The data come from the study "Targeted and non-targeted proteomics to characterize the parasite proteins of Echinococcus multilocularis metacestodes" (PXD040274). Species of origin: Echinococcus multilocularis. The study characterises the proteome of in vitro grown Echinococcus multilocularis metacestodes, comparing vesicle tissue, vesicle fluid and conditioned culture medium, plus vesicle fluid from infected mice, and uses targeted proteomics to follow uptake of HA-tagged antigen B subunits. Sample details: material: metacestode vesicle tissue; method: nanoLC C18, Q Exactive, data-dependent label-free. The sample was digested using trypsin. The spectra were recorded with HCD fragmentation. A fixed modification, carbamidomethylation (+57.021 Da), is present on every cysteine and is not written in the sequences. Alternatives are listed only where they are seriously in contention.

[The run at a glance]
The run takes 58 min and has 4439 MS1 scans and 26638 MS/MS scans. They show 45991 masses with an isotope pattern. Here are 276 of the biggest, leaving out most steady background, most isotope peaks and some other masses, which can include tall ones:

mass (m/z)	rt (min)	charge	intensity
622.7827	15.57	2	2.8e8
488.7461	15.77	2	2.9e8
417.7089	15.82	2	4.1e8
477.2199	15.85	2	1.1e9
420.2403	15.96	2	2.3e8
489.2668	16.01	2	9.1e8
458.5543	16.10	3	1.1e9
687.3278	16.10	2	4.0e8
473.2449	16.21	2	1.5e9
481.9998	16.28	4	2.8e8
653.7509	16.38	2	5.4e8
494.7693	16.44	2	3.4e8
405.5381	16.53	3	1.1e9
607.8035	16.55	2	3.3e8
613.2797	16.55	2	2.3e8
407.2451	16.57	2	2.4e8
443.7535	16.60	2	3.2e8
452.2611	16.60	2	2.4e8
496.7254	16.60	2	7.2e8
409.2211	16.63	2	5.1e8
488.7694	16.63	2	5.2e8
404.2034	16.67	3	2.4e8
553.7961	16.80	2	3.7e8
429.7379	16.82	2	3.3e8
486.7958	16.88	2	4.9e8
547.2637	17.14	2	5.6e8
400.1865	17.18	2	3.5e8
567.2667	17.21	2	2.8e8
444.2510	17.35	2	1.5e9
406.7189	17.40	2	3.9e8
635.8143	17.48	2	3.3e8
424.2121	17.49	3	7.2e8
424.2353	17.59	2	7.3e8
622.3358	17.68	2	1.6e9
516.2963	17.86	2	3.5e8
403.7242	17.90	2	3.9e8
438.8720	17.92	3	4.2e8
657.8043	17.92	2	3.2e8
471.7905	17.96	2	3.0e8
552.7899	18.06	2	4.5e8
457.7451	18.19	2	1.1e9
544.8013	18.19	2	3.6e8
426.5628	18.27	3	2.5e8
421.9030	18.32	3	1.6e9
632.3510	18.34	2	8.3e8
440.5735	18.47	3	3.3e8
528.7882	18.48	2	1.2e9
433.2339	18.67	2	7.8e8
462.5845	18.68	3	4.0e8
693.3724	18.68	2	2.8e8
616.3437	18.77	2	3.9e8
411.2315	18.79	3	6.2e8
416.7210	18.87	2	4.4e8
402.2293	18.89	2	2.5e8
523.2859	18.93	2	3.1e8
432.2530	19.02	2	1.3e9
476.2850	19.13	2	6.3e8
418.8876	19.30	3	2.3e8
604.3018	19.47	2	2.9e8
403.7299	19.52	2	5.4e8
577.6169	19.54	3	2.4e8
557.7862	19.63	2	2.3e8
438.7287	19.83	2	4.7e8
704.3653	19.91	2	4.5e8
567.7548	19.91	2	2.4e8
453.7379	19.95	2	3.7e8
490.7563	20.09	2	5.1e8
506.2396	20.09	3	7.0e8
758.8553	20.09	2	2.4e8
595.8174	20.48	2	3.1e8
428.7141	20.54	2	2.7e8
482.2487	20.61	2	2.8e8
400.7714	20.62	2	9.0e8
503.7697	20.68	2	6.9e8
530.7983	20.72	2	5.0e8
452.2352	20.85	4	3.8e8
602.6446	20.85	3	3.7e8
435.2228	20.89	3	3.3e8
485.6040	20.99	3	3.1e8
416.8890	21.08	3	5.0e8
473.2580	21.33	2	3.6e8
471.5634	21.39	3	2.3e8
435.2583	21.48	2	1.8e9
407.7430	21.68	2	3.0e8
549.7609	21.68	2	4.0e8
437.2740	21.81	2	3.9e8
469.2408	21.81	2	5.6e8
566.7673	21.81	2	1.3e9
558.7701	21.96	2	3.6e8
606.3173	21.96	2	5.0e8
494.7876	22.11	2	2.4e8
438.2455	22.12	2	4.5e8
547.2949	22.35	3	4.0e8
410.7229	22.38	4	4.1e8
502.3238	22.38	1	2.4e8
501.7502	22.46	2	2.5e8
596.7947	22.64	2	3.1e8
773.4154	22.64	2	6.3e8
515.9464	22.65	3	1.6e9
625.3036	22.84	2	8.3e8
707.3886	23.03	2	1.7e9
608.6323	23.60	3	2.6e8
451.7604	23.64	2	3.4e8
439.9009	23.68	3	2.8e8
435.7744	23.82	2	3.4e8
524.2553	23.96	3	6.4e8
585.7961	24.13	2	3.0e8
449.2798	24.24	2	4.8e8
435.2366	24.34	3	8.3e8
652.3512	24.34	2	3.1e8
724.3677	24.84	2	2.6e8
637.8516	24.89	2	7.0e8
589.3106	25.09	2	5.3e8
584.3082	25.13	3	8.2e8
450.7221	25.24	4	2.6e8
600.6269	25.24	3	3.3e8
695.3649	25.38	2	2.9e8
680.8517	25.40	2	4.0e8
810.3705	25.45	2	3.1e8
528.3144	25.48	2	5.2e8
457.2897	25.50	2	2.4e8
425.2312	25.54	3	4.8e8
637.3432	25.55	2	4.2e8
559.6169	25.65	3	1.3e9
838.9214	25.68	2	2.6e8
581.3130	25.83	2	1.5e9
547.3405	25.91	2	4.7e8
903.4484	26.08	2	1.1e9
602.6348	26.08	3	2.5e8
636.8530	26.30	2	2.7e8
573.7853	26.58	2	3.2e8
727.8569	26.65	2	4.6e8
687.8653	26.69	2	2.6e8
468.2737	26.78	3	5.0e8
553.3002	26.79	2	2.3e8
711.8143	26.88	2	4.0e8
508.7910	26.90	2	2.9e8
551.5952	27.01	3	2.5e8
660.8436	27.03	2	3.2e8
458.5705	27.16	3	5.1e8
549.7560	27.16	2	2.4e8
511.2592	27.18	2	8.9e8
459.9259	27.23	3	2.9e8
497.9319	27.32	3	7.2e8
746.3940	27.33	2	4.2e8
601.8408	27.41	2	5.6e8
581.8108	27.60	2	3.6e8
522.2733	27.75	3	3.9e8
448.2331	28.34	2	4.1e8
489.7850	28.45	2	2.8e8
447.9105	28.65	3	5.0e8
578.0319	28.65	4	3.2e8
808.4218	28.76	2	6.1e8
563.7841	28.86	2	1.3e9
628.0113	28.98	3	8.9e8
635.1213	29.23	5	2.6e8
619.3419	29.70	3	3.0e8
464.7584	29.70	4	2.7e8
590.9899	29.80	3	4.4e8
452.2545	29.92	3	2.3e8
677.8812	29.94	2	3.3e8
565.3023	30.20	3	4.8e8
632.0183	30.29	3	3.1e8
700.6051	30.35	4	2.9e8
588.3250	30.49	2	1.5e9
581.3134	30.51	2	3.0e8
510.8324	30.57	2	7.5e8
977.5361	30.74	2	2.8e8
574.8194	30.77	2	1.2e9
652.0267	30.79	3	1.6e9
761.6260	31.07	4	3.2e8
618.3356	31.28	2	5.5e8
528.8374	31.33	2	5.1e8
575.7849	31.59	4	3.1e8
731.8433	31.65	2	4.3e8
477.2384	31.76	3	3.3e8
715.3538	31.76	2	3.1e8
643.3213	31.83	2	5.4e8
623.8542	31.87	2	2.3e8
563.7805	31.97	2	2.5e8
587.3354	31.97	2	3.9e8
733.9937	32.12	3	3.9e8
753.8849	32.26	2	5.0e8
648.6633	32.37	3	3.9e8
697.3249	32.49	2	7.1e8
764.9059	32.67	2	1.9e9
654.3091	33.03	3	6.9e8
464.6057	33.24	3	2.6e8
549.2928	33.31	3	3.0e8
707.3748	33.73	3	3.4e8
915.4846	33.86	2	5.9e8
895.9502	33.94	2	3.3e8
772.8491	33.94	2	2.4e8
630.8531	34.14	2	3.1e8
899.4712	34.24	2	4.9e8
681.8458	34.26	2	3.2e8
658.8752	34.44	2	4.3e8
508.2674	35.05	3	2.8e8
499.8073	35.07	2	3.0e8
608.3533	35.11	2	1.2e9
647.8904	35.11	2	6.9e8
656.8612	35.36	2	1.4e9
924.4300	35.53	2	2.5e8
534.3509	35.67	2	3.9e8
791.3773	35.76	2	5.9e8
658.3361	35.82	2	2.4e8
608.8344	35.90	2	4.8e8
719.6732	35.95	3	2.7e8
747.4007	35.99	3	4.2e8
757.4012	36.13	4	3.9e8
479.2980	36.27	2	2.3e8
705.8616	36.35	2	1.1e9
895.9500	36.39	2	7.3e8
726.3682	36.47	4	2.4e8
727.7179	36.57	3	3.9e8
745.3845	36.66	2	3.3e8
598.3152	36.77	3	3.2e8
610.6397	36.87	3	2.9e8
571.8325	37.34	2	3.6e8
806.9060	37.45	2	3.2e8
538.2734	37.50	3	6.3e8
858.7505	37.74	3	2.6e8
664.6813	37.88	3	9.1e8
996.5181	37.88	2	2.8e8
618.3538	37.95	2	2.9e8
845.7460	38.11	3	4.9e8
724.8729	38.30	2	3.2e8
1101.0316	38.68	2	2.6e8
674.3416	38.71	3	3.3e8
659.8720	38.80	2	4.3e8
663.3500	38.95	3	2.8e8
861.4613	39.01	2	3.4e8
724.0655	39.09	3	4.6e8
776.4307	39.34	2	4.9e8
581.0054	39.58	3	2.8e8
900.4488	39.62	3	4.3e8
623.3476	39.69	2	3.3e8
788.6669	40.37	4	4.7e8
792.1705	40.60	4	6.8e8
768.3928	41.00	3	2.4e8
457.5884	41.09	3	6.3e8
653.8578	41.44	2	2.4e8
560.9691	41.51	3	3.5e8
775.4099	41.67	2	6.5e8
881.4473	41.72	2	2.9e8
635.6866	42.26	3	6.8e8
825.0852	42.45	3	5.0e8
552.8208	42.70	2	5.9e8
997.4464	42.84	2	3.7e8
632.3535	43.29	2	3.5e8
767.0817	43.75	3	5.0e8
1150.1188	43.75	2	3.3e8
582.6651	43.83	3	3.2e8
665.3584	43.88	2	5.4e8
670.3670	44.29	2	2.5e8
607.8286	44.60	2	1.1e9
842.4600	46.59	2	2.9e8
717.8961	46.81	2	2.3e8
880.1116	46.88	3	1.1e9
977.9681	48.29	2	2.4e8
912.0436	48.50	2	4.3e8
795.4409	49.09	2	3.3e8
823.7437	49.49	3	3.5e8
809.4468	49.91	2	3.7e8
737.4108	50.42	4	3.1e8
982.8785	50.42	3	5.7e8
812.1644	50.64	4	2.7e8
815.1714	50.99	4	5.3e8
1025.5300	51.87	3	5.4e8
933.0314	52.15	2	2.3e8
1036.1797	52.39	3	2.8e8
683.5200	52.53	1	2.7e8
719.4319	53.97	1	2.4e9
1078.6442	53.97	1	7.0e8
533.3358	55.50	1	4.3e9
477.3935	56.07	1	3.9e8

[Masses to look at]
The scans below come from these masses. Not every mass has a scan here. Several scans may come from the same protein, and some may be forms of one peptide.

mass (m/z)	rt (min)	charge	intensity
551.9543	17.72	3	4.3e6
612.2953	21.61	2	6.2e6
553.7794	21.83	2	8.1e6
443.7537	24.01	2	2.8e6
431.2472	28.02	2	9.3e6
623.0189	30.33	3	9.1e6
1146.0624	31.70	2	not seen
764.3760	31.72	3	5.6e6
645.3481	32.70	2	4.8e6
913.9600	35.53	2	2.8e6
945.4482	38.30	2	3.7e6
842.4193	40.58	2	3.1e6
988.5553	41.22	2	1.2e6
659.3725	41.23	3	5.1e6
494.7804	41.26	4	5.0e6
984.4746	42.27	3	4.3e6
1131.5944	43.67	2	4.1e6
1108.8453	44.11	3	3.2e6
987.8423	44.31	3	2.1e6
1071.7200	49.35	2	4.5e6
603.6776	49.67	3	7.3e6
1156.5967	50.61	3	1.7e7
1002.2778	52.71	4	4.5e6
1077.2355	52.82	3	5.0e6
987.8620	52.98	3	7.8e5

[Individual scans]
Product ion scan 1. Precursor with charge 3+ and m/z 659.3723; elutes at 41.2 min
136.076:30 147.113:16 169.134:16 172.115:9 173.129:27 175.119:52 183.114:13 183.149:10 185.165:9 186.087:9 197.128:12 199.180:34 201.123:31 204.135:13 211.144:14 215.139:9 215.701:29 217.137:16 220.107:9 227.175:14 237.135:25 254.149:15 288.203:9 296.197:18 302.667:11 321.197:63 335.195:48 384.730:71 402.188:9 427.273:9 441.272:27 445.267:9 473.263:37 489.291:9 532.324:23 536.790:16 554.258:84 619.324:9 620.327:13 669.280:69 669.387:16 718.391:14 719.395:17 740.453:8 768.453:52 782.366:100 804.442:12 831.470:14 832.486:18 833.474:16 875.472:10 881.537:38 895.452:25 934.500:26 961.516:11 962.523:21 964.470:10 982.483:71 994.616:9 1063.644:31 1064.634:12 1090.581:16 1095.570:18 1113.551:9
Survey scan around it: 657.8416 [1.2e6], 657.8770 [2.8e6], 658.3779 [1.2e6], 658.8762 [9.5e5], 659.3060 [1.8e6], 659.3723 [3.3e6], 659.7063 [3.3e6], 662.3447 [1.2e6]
What each peak is:
175.119: y1
554.258: y4
669.280: y5
782.366: y6
895.452: y7
982.483: y8
1095.570: y9
237.135: b2
473.263: b4
669.387: b6
335.195: b6^2+
768.453: b7
384.730: b7^2+
881.537: b8
441.272: b8^2+
994.616: b9
964.470: y8-18
1063.644: b10-18
532.324: b10-18^2+
445.267: a4
740.453: a7
169.134: internal-PV-28
173.129: internal-LS-28
183.114: internal-LS-18
197.128: internal-PV
199.180: internal-LL-28
201.123: internal-LS
227.175: internal-LL
296.197: internal-PVV
136.076: Y immonium
Candidates, best first: {"VHVHPVVLLSIIDSYER": "confident"}
From: Eukaryotic translation initiation factor 3 (EmuJ_000068700, A0A087VXK7)

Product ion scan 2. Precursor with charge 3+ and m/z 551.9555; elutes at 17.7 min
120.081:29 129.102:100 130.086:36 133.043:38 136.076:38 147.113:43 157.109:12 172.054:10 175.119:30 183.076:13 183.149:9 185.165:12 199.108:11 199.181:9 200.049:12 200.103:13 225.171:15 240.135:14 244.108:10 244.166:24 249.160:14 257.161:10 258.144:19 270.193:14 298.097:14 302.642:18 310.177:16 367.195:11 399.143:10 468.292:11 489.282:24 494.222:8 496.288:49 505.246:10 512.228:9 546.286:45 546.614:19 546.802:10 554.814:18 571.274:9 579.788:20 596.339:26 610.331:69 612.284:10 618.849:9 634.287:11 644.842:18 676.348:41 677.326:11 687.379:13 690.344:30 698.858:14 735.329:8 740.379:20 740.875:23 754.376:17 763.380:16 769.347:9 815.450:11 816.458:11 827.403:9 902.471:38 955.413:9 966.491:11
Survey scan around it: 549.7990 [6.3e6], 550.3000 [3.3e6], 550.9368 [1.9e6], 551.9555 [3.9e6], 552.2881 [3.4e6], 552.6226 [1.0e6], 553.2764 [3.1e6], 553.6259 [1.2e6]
What each peak is:
147.113: y1
579.788: y10^2+
270.193: b2
496.288: b4
489.282: b8^2+
610.331: b11^2+
690.344: b12^2+
754.376: b13^2+
129.102: y1-18
130.086: y1-17
257.161: y2-18
258.144: y2-17
571.274: y10-17^2+
740.379: y13-18^2+
175.119: b3-18^2+
240.135: b4-17^2+
468.292: a4
133.043: C(cam) immonium
740.875: y13-18^2+ M+1
Candidates, best first: {"RLPEPLRDGGQCQK": "probable"}
From: mitogen-activated protein kinase kinase kinase (EmuJ_000469200, A0A068Y5M7)
Further peaks fit a co-eluting peptide: CHTIMNCTETCPK (3+, m/z 551.23): y2 244.166, b2 298.097, b3 399.143, y4 505.246, b4 512.228, y5 634.287

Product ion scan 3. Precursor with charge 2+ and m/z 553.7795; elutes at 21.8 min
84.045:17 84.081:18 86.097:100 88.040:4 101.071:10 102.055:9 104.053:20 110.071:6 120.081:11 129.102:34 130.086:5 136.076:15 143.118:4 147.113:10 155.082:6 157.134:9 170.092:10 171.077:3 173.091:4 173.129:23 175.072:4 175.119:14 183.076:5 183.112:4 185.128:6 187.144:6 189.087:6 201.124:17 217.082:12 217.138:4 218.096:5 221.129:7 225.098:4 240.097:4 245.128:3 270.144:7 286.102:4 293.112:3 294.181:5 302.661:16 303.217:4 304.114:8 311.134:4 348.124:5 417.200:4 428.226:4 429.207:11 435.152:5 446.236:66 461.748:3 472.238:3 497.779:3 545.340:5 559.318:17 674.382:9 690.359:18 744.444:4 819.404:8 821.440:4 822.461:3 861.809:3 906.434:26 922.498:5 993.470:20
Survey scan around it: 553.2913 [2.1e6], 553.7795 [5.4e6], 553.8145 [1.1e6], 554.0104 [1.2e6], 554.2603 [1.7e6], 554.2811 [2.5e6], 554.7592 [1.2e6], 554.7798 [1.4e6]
What each peak is:
175.119: y1
446.236: y4
559.318: y5
690.359: y6
819.404: y7
906.434: y8
993.470: y9
201.124: b2
417.200: b4
428.226: y4-18
429.207: y4-17
183.112: b2-18
270.144: b3-18
173.129: a2
175.072: internal-SS
189.087: internal-SE-28
217.082: internal-SE
286.102: internal-SSE-18
304.114: internal-SSE
348.124: internal-SEM
435.152: internal-SSEM
84.045: E-18 immonium
86.097: L/I immonium
102.055: E immonium
104.053: M immonium
Candidates, best first: {"ISSEMIPSSR": "confident"}
From: mitogen-activated protein kinase kinase kinase (EmuJ_000469200, A0A068Y5M7)

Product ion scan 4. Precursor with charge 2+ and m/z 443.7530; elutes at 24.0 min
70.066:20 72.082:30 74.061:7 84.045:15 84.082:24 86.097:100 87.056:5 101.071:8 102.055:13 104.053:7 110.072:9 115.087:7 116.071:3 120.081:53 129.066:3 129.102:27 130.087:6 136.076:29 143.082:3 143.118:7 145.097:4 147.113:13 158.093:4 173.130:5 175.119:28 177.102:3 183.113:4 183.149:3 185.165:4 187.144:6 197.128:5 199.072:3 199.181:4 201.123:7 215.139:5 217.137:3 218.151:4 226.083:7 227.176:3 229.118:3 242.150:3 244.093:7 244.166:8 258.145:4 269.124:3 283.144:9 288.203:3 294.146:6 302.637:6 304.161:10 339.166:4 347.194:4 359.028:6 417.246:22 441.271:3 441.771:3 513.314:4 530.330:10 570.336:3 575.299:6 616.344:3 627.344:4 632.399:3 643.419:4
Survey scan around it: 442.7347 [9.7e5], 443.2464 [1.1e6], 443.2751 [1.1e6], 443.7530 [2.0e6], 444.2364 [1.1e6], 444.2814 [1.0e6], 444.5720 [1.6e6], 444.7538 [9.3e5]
What each peak is:
175.119: y1
304.161: y2
417.246: y3
530.330: y4
643.419: y5
244.093: b2
158.093: y1-17
226.083: b2-18
339.166: b3-18
102.055: a1
84.045: E-18 immonium
86.097: L/I immonium
87.056: N immonium
Candidates, best first: {"ENLLIER": "possible", "ENILLER": "possible"}
From: Rho GTPase activating protein 7 (EmuJ_000997000, A0A068YJ96)

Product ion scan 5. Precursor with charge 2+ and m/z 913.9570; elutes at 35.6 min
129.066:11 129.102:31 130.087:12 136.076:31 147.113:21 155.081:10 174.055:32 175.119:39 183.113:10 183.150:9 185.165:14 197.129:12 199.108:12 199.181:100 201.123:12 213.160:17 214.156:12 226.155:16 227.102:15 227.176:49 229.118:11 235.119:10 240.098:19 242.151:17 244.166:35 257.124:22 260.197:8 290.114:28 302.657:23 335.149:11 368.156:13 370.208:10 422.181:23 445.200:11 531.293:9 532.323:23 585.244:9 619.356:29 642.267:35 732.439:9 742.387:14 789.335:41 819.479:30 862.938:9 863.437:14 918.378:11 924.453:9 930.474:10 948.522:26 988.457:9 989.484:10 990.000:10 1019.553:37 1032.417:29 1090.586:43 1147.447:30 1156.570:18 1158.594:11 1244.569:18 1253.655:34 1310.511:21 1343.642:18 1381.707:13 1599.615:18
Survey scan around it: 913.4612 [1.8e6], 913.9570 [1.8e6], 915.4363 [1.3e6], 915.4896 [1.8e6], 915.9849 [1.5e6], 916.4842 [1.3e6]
What each peak is:
175.119: y1
532.323: y4
619.356: y5
732.439: y6
819.479: y7
948.522: y8
1019.553: y9
1090.586: y10
1253.655: y11
1381.707: y12
862.938: y15^2+
445.200: b4
136.076: Y immonium
863.437: y15^2+ M+1
Candidates, best first: {"TSQQQYAAESISPFLR picked at isotope +1": "confident"}
From: Rho GTPase activating protein 7 (EmuJ_000997000, A0A068YJ96)

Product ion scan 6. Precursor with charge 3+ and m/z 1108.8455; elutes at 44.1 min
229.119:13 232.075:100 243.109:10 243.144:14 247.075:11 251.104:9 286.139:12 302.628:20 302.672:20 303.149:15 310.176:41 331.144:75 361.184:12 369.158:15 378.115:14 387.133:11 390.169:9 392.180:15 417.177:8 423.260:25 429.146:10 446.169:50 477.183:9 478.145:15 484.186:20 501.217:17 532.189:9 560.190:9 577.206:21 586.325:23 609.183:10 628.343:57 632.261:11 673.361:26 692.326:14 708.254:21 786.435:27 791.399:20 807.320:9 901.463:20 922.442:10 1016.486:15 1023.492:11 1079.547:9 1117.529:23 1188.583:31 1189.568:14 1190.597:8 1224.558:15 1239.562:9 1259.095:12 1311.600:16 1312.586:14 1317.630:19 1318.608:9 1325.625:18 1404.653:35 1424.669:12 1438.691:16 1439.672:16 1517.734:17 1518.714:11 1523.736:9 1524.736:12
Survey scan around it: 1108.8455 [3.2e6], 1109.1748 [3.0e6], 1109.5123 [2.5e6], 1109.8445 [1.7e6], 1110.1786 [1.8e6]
What each peak is:
310.176: y2
423.260: y3
586.325: y4
673.361: y5
786.435: y6
901.463: y7
1016.486: y8
1117.529: y9
1188.583: y10
1317.630: y11
1404.653: y12
1517.734: y13
1259.095: y22^2+
1439.672: y25^2+
232.075: b2
331.144: b3
446.169: b4
577.206: b5
708.254: b6
807.320: b7
303.149: a3
229.119: internal-DL
243.109: internal-NQ
243.144: internal-NK
247.075: internal-DM
251.104: internal-SY
286.139: internal-AVD
378.115: internal-DMM
417.177: internal-AVDM
477.183: internal-VDMM
Candidates, best first: {"CAVDMMVADSLNKENQLSEATDDLSYLYK picked at isotope +1": "confident"}
From: Eukaryotic translation initiation factor 3 (EmuJ_000068700, A0A087VXK7)

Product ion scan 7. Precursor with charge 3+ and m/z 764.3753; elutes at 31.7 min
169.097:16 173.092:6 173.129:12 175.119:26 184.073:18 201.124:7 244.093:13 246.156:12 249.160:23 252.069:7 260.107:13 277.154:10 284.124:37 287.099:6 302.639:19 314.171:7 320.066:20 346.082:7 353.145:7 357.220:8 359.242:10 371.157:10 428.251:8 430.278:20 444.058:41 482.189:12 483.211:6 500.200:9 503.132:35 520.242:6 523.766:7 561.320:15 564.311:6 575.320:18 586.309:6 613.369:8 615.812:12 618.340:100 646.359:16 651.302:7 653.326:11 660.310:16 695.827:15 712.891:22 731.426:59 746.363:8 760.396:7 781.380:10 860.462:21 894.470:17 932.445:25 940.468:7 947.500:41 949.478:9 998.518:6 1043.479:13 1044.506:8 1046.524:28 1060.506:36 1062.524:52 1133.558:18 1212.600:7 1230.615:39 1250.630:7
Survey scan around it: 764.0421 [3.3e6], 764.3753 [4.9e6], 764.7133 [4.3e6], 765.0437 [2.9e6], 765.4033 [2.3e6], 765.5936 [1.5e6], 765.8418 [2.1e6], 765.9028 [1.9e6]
What each peak is:
175.119: y1
246.156: y2
359.242: y3
430.278: y4
561.320: y5
618.340: y6
731.426: y7
860.462: y8
947.500: y9
1062.524: y10
1133.558: y11
1230.615: y12
615.812: y12^2+
428.251: b4
575.320: b5
646.359: b6
760.396: b7
932.445: b9
1060.506: b10
1044.506: y10-18
1212.600: y12-18
1043.479: b10-17
169.097: internal-PA
244.093: internal-DQ
260.107: internal-GMA
284.124: internal-PAD
287.099: internal-NGD
371.157: internal-PADS
500.200: internal-PADSE
Candidates, best first: {"KVEAFANGDQPADSELGMAIAR picked at isotope +1": "confident"}
From: Eukaryotic translation initiation factor 3 (EmuJ_000068700, A0A087VXK7)

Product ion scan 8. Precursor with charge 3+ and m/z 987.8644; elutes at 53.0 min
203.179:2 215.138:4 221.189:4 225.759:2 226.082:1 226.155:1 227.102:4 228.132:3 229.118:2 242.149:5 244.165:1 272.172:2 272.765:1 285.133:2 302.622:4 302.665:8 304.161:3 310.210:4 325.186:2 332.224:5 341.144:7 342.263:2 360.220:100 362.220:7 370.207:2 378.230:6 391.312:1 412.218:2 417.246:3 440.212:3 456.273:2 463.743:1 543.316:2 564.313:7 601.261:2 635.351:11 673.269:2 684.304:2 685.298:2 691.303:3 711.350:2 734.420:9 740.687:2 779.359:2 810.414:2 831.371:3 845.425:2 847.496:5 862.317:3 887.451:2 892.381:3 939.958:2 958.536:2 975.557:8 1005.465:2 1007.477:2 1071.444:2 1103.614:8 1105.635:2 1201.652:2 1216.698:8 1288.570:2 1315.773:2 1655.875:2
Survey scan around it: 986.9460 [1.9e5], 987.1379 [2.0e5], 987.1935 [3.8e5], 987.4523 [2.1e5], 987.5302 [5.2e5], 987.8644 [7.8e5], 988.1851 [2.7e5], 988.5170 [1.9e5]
What each peak is:
304.161: y2
417.246: y3
564.313: y4
635.351: y5
734.420: y6
847.496: y7
975.557: y8
1103.614: y9
1216.698: y10
1315.773: y11
215.138: b2
456.273: b4
958.536: y8-17
543.316: y9-18^2+
310.210: b3-18
341.144: internal-PEN
370.207: internal-IQQ
440.212: internal-PENV
601.261: internal-PGVSEM
Candidates, best first: {"LTIQPGVSEMTFPENVIQQLVAFIER picked at isotope +2": "probable"}
From: mitogen-activated protein kinase kinase kinase (EmuJ_000469200, A0A068Y5M7)

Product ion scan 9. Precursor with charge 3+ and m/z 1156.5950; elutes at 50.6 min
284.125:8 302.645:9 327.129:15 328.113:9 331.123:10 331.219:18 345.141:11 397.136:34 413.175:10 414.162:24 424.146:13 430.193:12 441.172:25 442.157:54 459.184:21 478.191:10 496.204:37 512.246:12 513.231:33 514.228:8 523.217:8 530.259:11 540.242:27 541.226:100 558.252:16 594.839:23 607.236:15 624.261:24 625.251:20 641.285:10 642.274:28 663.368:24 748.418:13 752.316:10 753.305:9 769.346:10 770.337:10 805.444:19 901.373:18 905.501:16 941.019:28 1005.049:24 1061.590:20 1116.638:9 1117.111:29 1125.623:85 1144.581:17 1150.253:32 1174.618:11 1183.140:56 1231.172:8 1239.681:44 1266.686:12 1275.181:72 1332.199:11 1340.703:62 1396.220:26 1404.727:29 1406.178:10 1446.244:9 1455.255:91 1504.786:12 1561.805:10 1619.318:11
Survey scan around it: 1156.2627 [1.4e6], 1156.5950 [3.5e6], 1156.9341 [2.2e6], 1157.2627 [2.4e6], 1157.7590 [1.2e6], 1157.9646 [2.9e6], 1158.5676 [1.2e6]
What each peak is: none
Candidates, best first: none found

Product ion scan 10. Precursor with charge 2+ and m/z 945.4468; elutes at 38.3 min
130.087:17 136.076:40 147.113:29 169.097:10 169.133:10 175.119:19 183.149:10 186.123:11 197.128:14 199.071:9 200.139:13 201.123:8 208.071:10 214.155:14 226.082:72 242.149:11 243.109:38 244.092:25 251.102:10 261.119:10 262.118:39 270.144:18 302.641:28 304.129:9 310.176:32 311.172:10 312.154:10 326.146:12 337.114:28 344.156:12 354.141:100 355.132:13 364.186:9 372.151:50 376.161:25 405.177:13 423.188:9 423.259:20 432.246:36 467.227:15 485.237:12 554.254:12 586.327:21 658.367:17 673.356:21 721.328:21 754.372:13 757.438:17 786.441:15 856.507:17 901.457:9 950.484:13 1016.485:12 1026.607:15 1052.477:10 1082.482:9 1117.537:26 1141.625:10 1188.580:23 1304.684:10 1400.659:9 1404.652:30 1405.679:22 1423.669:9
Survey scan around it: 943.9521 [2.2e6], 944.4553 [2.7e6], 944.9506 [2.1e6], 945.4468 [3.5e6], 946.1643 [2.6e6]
What each peak is:
147.113: y1
310.176: y2
423.259: y3
586.327: y4
673.356: y5
786.441: y6
901.457: y7
1016.485: y8
1117.537: y9
1188.580: y10
1404.652: y12
244.092: b2
372.151: b3
485.237: b4
130.087: y1-17
226.082: b2-18
354.141: b3-18
467.227: b4-18
554.254: b5-18
344.156: a3
201.123: internal-LS
214.155: internal-QL-28
242.149: internal-QL
243.109: internal-NQ
251.102: internal-SY
364.186: internal-LSY
136.076: Y immonium
Candidates, best first: {"ENQLSEATDDLSYLYK picked at isotope +1": "confident"}
From: Eukaryotic translation initiation factor 3 (EmuJ_000068700, A0A087VXK7)

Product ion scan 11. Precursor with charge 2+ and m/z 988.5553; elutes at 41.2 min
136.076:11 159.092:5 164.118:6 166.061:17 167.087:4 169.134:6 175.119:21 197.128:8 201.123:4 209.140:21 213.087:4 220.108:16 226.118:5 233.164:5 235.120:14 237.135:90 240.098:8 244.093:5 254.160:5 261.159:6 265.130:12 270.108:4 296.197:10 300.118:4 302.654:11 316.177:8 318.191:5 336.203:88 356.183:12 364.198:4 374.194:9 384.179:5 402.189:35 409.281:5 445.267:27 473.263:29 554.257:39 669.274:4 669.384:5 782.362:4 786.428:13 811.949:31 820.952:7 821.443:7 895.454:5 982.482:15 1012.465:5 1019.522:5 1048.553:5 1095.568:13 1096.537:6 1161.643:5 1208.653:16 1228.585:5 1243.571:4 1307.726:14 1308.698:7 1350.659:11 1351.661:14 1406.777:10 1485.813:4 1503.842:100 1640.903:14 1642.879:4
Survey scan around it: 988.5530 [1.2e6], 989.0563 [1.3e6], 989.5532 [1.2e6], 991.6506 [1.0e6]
The same neutral mass as scan 1, at another charge and at about the same time. Recurring here: scan 1's b4, b6, y1, y4, y6, y7, y8 and y9.
What each peak is:
175.119: y1
554.257: y4
782.362: y6
895.454: y7
982.482: y8
1095.568: y9
1208.653: y10
1307.726: y11
1503.842: y13
1640.903: y14
820.952: y14^2+
237.135: b2
336.203: b3
473.263: b4
669.384: b6
811.949: y14-18^2+
318.191: b3-18
209.140: a2
445.267: a4
169.134: internal-PV-28
197.128: internal-PV
201.123: internal-LS
235.120: internal-HP
296.197: internal-PVV
374.194: internal-HVH
409.281: internal-PVVL
136.076: Y immonium
Candidates, best first: {"VHVHPVVLLSIIDSYER": "confident"}
From: Eukaryotic translation initiation factor 3 (EmuJ_000068700, A0A087VXK7)

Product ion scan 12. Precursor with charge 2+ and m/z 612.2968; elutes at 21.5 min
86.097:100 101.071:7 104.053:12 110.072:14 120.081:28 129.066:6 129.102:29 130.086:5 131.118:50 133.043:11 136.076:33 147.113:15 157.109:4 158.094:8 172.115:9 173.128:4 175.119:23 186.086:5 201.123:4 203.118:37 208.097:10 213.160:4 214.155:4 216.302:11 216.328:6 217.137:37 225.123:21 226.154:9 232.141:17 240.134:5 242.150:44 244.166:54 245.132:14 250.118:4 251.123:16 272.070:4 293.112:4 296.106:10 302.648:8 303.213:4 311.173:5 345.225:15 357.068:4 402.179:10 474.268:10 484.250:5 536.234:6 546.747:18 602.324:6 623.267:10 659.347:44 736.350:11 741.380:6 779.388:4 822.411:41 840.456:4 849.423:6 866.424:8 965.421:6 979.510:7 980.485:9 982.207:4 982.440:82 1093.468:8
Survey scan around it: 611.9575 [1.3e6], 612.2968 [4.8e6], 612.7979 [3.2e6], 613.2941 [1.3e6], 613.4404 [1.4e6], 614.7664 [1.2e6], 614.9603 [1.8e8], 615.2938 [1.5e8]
What each peak is:
175.119: y1
232.141: y2
345.225: y3
474.268: y4
602.324: y5
659.347: y6
822.411: y7
982.440: y8
242.150: b2
402.179: b3
157.109: y1-18
158.094: y1-17
965.421: y8-17
1093.468: y9-17
546.747: y9-18^2+
225.123: b2-17
214.155: a2
186.086: internal-GQ
86.097: L/I immonium
101.071: Q immonium
133.043: C(cam) immonium
136.076: Y immonium
Candidates, best first: {"LQCYGQELGR": "confident"}
From: Vesicle transport through interaction with t-SNAREs homolog 1A (EmuJ_000477100, A0A068XZ86)

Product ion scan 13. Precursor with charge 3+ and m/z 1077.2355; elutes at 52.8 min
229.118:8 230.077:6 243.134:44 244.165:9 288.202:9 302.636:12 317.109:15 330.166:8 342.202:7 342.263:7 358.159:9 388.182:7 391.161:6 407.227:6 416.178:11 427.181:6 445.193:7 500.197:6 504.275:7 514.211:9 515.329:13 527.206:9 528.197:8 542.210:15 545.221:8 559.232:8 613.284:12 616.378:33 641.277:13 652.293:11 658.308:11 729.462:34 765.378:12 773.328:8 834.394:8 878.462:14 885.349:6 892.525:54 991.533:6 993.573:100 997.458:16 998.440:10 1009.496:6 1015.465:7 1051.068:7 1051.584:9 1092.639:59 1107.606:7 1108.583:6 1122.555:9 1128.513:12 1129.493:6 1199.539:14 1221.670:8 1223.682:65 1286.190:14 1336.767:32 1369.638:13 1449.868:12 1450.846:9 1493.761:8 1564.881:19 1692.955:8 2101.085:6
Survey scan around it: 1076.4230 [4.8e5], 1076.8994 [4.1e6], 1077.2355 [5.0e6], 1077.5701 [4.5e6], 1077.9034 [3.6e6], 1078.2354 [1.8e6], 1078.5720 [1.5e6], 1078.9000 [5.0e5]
What each peak is:
288.202: y2
515.329: y4
616.378: y5
729.462: y6
892.525: y7
993.573: y8
1092.639: y9
1223.682: y10
1336.767: y11
1564.881: y13
1051.068: y18^2+
1107.606: y19^2+
1221.670: y21^2+
1286.190: y22^2+
243.134: b2
330.166: b3
445.193: b4
559.232: b5
658.308: b6
1015.465: b9
427.181: b4-18
542.210: b5-17
641.277: b6-17
885.349: b8-17
998.440: b9-17
229.118: internal-VE
230.077: internal-DN
317.109: internal-SDN
342.202: internal-DLI
358.159: internal-EDL
416.178: internal-SDNV
Candidates, best first: {"LESDNVEDLISSSFKDLLMVTYLTNLIR picked at isotope +1": "confident"}
From: Eukaryotic translation initiation factor 3 (EmuJ_000068700, A0A087VXK7)

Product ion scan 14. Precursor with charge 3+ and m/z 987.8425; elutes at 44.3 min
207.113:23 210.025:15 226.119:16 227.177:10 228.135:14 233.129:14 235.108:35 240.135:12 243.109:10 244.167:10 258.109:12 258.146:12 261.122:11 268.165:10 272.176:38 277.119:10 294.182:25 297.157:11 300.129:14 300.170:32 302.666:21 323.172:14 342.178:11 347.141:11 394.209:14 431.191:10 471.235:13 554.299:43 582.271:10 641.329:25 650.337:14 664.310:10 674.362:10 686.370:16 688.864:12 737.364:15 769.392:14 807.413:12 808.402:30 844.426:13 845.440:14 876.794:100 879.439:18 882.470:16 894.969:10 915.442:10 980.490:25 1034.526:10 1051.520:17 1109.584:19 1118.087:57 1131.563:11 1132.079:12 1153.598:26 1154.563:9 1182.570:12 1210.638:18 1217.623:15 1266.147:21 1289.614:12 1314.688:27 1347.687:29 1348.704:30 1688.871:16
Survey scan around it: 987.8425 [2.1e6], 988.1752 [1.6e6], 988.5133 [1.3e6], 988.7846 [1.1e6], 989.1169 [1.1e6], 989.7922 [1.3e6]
What each peak is:
894.969: y16^2+
1118.087: y20^2+
1153.598: y21^2+
1217.623: y22^2+
1266.147: y23^2+
1314.688: y24^2+
876.794: y24^3+
235.108: b2
1109.584: y20-17^2+
807.413: b8-17
207.113: a2
240.135: internal-GTV-18
258.146: internal-GTV
294.182: internal-VPP
297.157: internal-PQA
323.172: internal-PPQ
394.209: internal-PPQA
Candidates, best first: {"SFVPPQAPTTFFATEGTVASPWLRPTR": "probable"}
From: mitogen-activated protein kinase kinase kinase (EmuJ_000469200, A0A068Y5M7)

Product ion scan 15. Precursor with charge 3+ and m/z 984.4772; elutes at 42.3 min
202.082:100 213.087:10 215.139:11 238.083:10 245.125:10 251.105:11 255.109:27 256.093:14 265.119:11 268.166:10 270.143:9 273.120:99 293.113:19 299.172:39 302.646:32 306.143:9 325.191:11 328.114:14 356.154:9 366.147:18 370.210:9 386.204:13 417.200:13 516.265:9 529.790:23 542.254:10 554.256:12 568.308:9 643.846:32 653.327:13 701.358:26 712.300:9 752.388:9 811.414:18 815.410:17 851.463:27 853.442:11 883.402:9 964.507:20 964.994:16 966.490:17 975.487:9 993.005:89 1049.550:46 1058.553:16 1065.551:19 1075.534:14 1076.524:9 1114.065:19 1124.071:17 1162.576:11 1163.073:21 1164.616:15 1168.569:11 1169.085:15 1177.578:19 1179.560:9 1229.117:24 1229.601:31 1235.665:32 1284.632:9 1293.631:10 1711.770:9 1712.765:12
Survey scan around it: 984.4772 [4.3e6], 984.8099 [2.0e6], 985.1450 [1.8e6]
What each peak is:
1058.553: y8
529.790: y8^2+
643.846: y10^2+
701.358: y11^2+
815.410: y13^2+
964.507: y16^2+
993.005: y17^2+
1049.550: y18^2+
1114.065: y19^2+
1229.117: y21^2+
1293.631: y22^2+
366.147: b3
1284.632: y22-18^2+
299.172: internal-GQI
Candidates, best first: {"MAYETEEIGGQILDDLDQQRETIQR": "probable"}
From: Vesicle transport through interaction with t-SNAREs homolog 1A (EmuJ_000477100, A0A068XZ86)

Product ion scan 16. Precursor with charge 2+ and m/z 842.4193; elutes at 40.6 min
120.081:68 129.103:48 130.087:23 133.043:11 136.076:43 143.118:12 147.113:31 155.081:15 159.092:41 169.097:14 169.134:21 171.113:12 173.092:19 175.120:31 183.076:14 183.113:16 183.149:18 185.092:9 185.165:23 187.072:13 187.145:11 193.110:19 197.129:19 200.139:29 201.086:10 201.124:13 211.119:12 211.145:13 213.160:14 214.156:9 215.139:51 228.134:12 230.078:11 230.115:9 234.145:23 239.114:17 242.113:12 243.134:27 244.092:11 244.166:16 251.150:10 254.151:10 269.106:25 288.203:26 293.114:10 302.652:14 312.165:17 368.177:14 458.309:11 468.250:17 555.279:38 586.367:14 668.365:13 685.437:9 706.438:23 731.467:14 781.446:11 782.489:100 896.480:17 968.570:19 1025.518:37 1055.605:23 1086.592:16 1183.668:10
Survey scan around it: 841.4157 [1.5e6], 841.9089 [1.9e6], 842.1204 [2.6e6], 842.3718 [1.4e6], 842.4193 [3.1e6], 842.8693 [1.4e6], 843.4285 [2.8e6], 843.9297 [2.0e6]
What each peak is:
147.113: y1
468.250: y4
555.279: y5
668.365: y6
781.446: y7
896.480: y8
1025.518: y9
243.134: b2
129.103: y1-18
130.087: y1-17
215.139: a2
120.081: F immonium
Candidates, best first: {"LESDNVEDLISSSFK picked at isotope +1": "probable"}
From: Eukaryotic translation initiation factor 3 (EmuJ_000068700, A0A087VXK7)

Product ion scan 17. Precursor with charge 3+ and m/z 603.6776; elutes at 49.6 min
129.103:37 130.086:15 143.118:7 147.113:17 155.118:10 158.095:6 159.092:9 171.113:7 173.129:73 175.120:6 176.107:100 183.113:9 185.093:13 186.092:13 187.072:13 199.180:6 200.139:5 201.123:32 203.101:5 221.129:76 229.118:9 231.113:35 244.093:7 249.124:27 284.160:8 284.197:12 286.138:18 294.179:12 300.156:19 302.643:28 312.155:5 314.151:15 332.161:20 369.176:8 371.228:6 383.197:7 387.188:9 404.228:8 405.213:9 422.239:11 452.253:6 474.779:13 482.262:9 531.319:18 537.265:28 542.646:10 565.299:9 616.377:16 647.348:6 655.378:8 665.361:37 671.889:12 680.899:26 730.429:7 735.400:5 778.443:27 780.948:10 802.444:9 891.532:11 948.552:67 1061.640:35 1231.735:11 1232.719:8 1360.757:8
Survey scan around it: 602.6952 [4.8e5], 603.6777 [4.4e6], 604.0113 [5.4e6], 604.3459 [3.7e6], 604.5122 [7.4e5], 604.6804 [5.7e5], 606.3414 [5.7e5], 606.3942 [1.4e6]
What each peak is:
147.113: y1
294.179: y2
422.239: y3
537.265: y4
665.361: y5
778.443: y6
891.532: y7
948.552: y8
474.779: y8^2+
1061.640: y9
531.319: y9^2+
1231.735: y11
616.377: y11^2+
680.899: y12^2+
730.429: y13^2+
780.948: y14^2+
249.124: b2
129.103: y1-18
130.086: y1-17
404.228: y3-18
405.213: y3-17
647.348: y5-18
671.889: y12-18^2+
231.113: b2-18
332.161: b3-18
221.129: a2
143.118: internal-GL-28
171.113: internal-GL
173.129: internal-TV-28
183.113: internal-TV-18
185.093: internal-TT-18
187.072: internal-EG
201.123: internal-TV
203.101: internal-TT
229.118: internal-VE
244.093: internal-DQ
284.197: internal-GLL
286.138: internal-VEG
300.156: internal-EGL
387.188: internal-TVEG
Candidates, best first: {"FTTVEGLLGLIKDQFK": "confident"}
From: Zinc finger protein ZPR1 (EmuJ_001174200, A0A068XU65)

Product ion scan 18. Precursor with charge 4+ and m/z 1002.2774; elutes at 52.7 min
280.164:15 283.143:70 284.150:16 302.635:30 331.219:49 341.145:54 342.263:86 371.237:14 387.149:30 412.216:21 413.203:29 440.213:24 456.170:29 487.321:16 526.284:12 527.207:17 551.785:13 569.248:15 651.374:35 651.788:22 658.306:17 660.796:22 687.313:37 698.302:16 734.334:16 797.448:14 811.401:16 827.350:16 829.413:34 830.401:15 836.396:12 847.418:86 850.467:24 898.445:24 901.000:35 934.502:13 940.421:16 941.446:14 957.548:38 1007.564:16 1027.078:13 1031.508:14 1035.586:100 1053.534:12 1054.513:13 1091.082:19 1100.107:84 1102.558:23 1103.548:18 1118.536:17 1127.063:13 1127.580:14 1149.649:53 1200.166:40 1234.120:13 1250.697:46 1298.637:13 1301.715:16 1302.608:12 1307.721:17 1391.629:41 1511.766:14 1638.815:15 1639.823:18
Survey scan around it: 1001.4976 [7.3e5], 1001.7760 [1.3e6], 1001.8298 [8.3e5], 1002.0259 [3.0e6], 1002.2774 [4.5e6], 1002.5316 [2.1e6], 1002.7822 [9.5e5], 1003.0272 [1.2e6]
What each peak is:
331.219: y2
1301.715: y10
651.374: y10^2+
850.467: y14^2+
901.000: y15^2+
957.548: y16^2+
1035.586: y18^2+
1100.107: y19^2+
1149.649: y20^2+
1200.166: y21^2+
1250.697: y22^2+
526.284: b5
847.418: b8
1031.508: b10
1118.536: b11
1391.629: b14
1027.078: y18-17^2+
280.164: b3-18
829.413: b8-18
341.145: internal-QPD
387.149: internal-PSSD
413.203: internal-PSLD
Candidates, best first: {"IPSLDSSFPSSDSALTTVEGVITGIIDKLEFLQPDRR picked at isotope +2": "probable"}
From: Zinc finger protein ZPR1 (EmuJ_001174200, A0A068XU65)

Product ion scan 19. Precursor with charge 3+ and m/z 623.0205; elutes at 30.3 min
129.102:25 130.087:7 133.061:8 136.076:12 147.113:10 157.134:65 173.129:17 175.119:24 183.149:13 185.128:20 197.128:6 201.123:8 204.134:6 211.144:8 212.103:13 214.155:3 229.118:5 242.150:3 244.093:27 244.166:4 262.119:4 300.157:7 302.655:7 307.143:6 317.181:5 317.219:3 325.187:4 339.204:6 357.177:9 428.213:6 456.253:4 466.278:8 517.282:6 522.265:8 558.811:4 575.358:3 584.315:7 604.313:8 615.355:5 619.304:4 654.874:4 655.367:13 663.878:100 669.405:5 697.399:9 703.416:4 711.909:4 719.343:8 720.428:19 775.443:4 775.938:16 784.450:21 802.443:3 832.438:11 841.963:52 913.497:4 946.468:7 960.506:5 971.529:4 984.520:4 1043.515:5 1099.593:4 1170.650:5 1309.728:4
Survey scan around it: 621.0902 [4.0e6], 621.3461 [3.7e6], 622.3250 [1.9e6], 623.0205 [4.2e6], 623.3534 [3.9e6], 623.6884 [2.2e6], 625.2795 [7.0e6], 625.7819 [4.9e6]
What each peak is:
175.119: y1
558.811: y9^2+
615.355: y10^2+
663.878: y11^2+
784.450: y13^2+
841.963: y14^2+
185.128: b2
300.157: b3
428.213: b4
971.529: y8-17
1099.593: y9-17
1309.728: y11-17
654.874: y11-18^2+
655.367: y11-17^2+
711.909: y12-17^2+
775.443: y13-18^2+
775.938: y13-17^2+
157.134: a2
173.129: internal-TV-28
183.149: internal-LP-28
201.123: internal-TV
211.144: internal-LP
214.155: internal-QL-28
229.118: internal-ID
242.150: internal-QL
244.093: internal-DQ
339.204: internal-QLP
357.177: internal-IDQ
Candidates, best first: {"AIDQLPLQEQSTVLRR": "probable"}
From: mitogen-activated protein kinase kinase kinase (EmuJ_000469200, A0A068Y5M7)

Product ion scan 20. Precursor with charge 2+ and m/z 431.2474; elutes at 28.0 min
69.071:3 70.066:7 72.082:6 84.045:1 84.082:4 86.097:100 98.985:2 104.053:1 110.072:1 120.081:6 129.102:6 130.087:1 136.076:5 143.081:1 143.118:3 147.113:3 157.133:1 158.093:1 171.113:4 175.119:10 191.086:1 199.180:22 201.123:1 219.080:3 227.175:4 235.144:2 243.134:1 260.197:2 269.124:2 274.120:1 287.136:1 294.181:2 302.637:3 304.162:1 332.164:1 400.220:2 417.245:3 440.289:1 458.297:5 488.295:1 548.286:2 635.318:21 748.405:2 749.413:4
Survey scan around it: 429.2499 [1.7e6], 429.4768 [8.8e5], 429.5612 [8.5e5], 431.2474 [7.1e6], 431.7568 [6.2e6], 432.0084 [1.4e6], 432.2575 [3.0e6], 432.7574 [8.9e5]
What each peak is:
175.119: y1
304.162: y2
417.245: y3
548.286: y4
635.318: y5
748.405: y6
227.175: b2
158.093: y1-17
287.136: y2-17
400.220: y3-17
199.180: a2
191.086: internal-SM-28
201.123: internal-LS
219.080: internal-SM
243.134: internal-LE
332.164: internal-LSM
84.045: E-18 immonium
86.097: L/I immonium
104.053: M immonium
Candidates, best first: {"LLSMLER": "confident"}
From: Eukaryotic translation initiation factor 3 (EmuJ_000068700, A0A087VXK7)

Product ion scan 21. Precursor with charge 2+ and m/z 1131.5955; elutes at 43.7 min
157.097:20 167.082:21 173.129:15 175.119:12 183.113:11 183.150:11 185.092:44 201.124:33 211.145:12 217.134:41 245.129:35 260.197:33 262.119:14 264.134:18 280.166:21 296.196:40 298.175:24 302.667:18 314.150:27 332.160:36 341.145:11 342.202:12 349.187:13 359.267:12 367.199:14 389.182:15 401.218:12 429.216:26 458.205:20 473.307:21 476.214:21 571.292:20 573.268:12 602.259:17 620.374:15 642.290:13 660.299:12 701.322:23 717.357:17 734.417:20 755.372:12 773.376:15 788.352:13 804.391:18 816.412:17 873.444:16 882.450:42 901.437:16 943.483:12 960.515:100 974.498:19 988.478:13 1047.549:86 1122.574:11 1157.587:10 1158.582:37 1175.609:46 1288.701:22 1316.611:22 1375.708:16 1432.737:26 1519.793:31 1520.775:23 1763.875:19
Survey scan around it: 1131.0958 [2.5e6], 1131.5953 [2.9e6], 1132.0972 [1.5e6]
What each peak is:
260.197: y2
359.267: y3
473.307: y4
620.374: y5
734.417: y6
960.515: y8
1047.549: y9
1175.609: y10
1288.701: y11
1375.708: y12
1432.737: y13
1519.793: y14
1763.875: y16
882.450: y16^2+
974.498: y18^2+
201.124: b2
943.483: y8-17
1157.587: y10-18
1158.582: y10-17
873.444: y16-18^2+
183.113: b2-18
296.196: b3-18
173.129: a2
1122.574: prec-17^2+
157.097: internal-PS-28
167.082: internal-PS-18
183.150: internal-LP-28
185.092: internal-PS
211.145: internal-LP
217.134: internal-PF-28
245.129: internal-PF
262.119: internal-NF
280.166: internal-SLP-18
298.175: internal-SLP
314.150: internal-SPF-18
332.160: internal-SPF
341.145: internal-PEN
389.182: internal-PFSG
429.216: internal-PSPF
476.214: internal-PFSGS
573.268: internal-PSPFSG
602.259: internal-PENFN
701.322: internal-PENFNV
Candidates, best first: {"ISLPSPFSGSIQSPENFNVIK picked at isotope +1": "confident"}
From: mitogen-activated protein kinase kinase kinase (EmuJ_000469200, A0A068Y5M7)

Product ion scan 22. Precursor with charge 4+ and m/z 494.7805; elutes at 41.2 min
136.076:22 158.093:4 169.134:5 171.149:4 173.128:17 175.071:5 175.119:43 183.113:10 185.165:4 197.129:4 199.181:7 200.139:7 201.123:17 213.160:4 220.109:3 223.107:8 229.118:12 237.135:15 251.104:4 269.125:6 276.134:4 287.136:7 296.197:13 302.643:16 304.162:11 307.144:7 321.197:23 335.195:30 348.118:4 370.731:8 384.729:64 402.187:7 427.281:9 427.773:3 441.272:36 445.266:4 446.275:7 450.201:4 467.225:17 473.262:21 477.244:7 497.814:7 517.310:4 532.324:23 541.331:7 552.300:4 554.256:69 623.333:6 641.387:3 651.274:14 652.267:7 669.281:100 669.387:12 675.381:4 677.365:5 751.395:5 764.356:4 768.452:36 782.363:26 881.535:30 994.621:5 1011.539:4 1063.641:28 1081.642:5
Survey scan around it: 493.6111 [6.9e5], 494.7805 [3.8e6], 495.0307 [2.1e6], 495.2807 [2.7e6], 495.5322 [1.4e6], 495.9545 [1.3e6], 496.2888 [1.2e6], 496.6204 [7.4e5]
The same neutral mass as scan 1, at another charge and at about the same time. Shared peaks include scan 1's b7^2+, b8, b8^2+, b9, y1, y4, y5 and y6.
What each peak is:
175.119: y1
304.162: y2
467.225: y3
554.256: y4
669.281: y5
782.363: y6
237.135: b2
473.262: b4
669.387: b6
335.195: b6^2+
768.452: b7
384.729: b7^2+
881.535: b8
441.272: b8^2+
994.621: b9
497.814: b9^2+
1081.642: b10
541.331: b10^2+
158.093: y1-17
287.136: y2-17
450.201: y3-17
651.274: y5-18
764.356: y6-18
552.300: b5-18
1063.641: b10-18
532.324: b10-18^2+
445.266: a4
641.387: a6
169.134: internal-PV-28
173.128: internal-LS-28
183.113: internal-LS-18
185.165: internal-VL-28
197.129: internal-PV
201.123: internal-LS
213.160: internal-VL
223.107: internal-SY-28
229.118: internal-ID
251.104: internal-SY
296.197: internal-PVV
136.076: Y immonium
Candidates, best first: {"VHVHPVVLLSIIDSYER": "confident"}
From: Eukaryotic translation initiation factor 3 (EmuJ_000068700, A0A087VXK7)

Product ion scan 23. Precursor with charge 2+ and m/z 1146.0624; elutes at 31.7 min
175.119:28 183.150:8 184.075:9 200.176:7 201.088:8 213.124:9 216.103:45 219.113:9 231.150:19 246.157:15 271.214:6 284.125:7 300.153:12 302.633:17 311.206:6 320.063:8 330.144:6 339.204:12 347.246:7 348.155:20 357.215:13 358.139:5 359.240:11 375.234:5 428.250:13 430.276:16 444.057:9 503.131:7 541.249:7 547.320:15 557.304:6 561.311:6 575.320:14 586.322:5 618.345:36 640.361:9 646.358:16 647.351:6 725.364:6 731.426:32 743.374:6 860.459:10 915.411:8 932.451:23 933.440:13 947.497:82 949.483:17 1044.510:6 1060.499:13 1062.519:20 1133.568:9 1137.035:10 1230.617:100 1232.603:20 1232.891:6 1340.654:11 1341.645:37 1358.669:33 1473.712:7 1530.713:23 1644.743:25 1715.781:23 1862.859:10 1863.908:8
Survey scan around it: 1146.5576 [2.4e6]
What each peak is:
175.119: y1
246.157: y2
359.240: y3
430.276: y4
561.311: y5
618.345: y6
731.426: y7
860.459: y8
947.497: y9
1062.519: y10
1133.568: y11
1230.617: y12
1358.669: y13
1473.712: y14
1530.713: y15
1644.743: y16
1715.781: y17
1862.859: y18
357.215: b3
428.250: b4
575.320: b5
646.358: b6
932.451: b9
1060.499: b10
1044.510: y10-18
1340.654: y13-18
1341.645: y13-17
339.204: b3-18
557.304: b5-18
743.374: b7-17
915.411: b9-17
200.176: a2
547.320: a5
1137.035: prec-17^2+
201.088: internal-EA
219.113: internal-AF
284.125: internal-PAD
300.153: internal-VEA
330.144: internal-EAF-18
348.155: internal-EAF
358.139: internal-ANGD
Candidates, best first: {"KVEAFANGDQPADSELGMAIAR picked at isotope +1": "confident"}
From: Eukaryotic translation initiation factor 3 (EmuJ_000068700, A0A087VXK7)

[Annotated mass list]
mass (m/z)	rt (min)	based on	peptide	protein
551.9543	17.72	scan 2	RLPEPLRDGGQCQK	mitogen-activated protein kinase kinase kinase (A0A068Y5M7)
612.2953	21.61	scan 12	LQCYGQELGR	Vesicle transport through interaction with t-SNAREs homolog 1A (A0A068XZ86)
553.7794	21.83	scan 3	ISSEMIPSSR	mitogen-activated protein kinase kinase kinase (A0A068Y5M7)
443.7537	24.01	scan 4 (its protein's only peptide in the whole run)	ENLLIER (I or L uncertain)	Rho GTPase activating protein 7 (A0A068YJ96) (rests on one peptide)
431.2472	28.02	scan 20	LLSMLER	Eukaryotic translation initiation factor 3 (A0A087VXK7)
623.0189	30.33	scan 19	AIDQLPLQEQSTVLRR	mitogen-activated protein kinase kinase kinase (A0A068Y5M7)
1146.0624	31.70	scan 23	KVEAFANGDQPADSELGMAIAR picked at isotope +1	Eukaryotic translation initiation factor 3 (A0A087VXK7)
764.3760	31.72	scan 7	KVEAFANGDQPADSELGMAIAR picked at isotope +1	Eukaryotic translation initiation factor 3 (A0A087VXK7)
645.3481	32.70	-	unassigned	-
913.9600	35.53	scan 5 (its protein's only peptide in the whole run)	TSQQQYAAESISPFLR picked at isotope +1	Rho GTPase activating protein 7 (A0A068YJ96) (rests on one peptide)
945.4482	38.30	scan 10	ENQLSEATDDLSYLYK picked at isotope +1	Eukaryotic translation initiation factor 3 (A0A087VXK7)
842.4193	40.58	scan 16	LESDNVEDLISSSFK picked at isotope +1	Eukaryotic translation initiation factor 3 (A0A087VXK7)
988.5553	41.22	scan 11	VHVHPVVLLSIIDSYER	Eukaryotic translation initiation factor 3 (A0A087VXK7)
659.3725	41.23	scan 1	VHVHPVVLLSIIDSYER	Eukaryotic translation initiation factor 3 (A0A087VXK7)
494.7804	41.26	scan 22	VHVHPVVLLSIIDSYER	Eukaryotic translation initiation factor 3 (A0A087VXK7)
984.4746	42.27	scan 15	MAYETEEIGGQILDDLDQQRETIQR	Vesicle transport through interaction with t-SNAREs homolog 1A (A0A068XZ86)
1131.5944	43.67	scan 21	ISLPSPFSGSIQSPENFNVIK picked at isotope +1	mitogen-activated protein kinase kinase kinase (A0A068Y5M7)
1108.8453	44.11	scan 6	CAVDMMVADSLNKENQLSEATDDLSYLYK picked at isotope +1	Eukaryotic translation initiation factor 3 (A0A087VXK7)
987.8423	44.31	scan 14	SFVPPQAPTTFFATEGTVASPWLRPTR	mitogen-activated protein kinase kinase kinase (A0A068Y5M7)
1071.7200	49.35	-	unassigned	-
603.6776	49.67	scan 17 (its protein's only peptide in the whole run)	FTTVEGLLGLIKDQFK	Zinc finger protein ZPR1 (A0A068XU65) (rests on one peptide)
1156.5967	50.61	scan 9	unassigned	-
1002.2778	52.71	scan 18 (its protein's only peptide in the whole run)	IPSLDSSFPSSDSALTTVEGVITGIIDKLEFLQPDRR picked at isotope +2	Zinc finger protein ZPR1 (A0A068XU65) (rests on one peptide)
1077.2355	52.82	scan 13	LESDNVEDLISSSFKDLLMVTYLTNLIR picked at isotope +1	Eukaryotic translation initiation factor 3 (A0A087VXK7)
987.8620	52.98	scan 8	LTIQPGVSEMTFPENVIQQLVAFIER picked at isotope +2	mitogen-activated protein kinase kinase kinase (A0A068Y5M7)

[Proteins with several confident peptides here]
- Scans 1, 6, 7, 10, 11, 13, 16, 20, 22 and 23: 7 peptides of Eukaryotic translation initiation factor 3 (EmuJ_000068700, A0A087VXK7). These scans cover residues 7-23, 164-192, 197-203, 207-228 and 236-263 of its 273 residues.
- Scans 2, 3, 8, 14, 19 and 21: 6 peptides of mitogen-activated protein kinase kinase kinase (EmuJ_000469200, A0A068Y5M7). These scans cover residues 1073-1093, 1152-1161, 1251-1276, 1284-1297, 1316-1331 and 1355-1381 of its 1643 residues.
- Scans 4 and 5: 2 peptides of Rho GTPase activating protein 7 (EmuJ_000997000, A0A068YJ96). These scans cover residues 1413-1428 and 1546-1552 of its 1624 residues.
- Scans 12 and 15: 2 peptides of Vesicle transport through interaction with t-SNAREs homolog 1A (EmuJ_000477100, A0A068XZ86). These scans cover residues 74-83 and 149-173 of its 298 residues.
- Scans 17 and 18: 2 peptides of Zinc finger protein ZPR1 (EmuJ_001174200, A0A068XU65). These scans cover residues 106-142 and 331-346 of its 434 residues.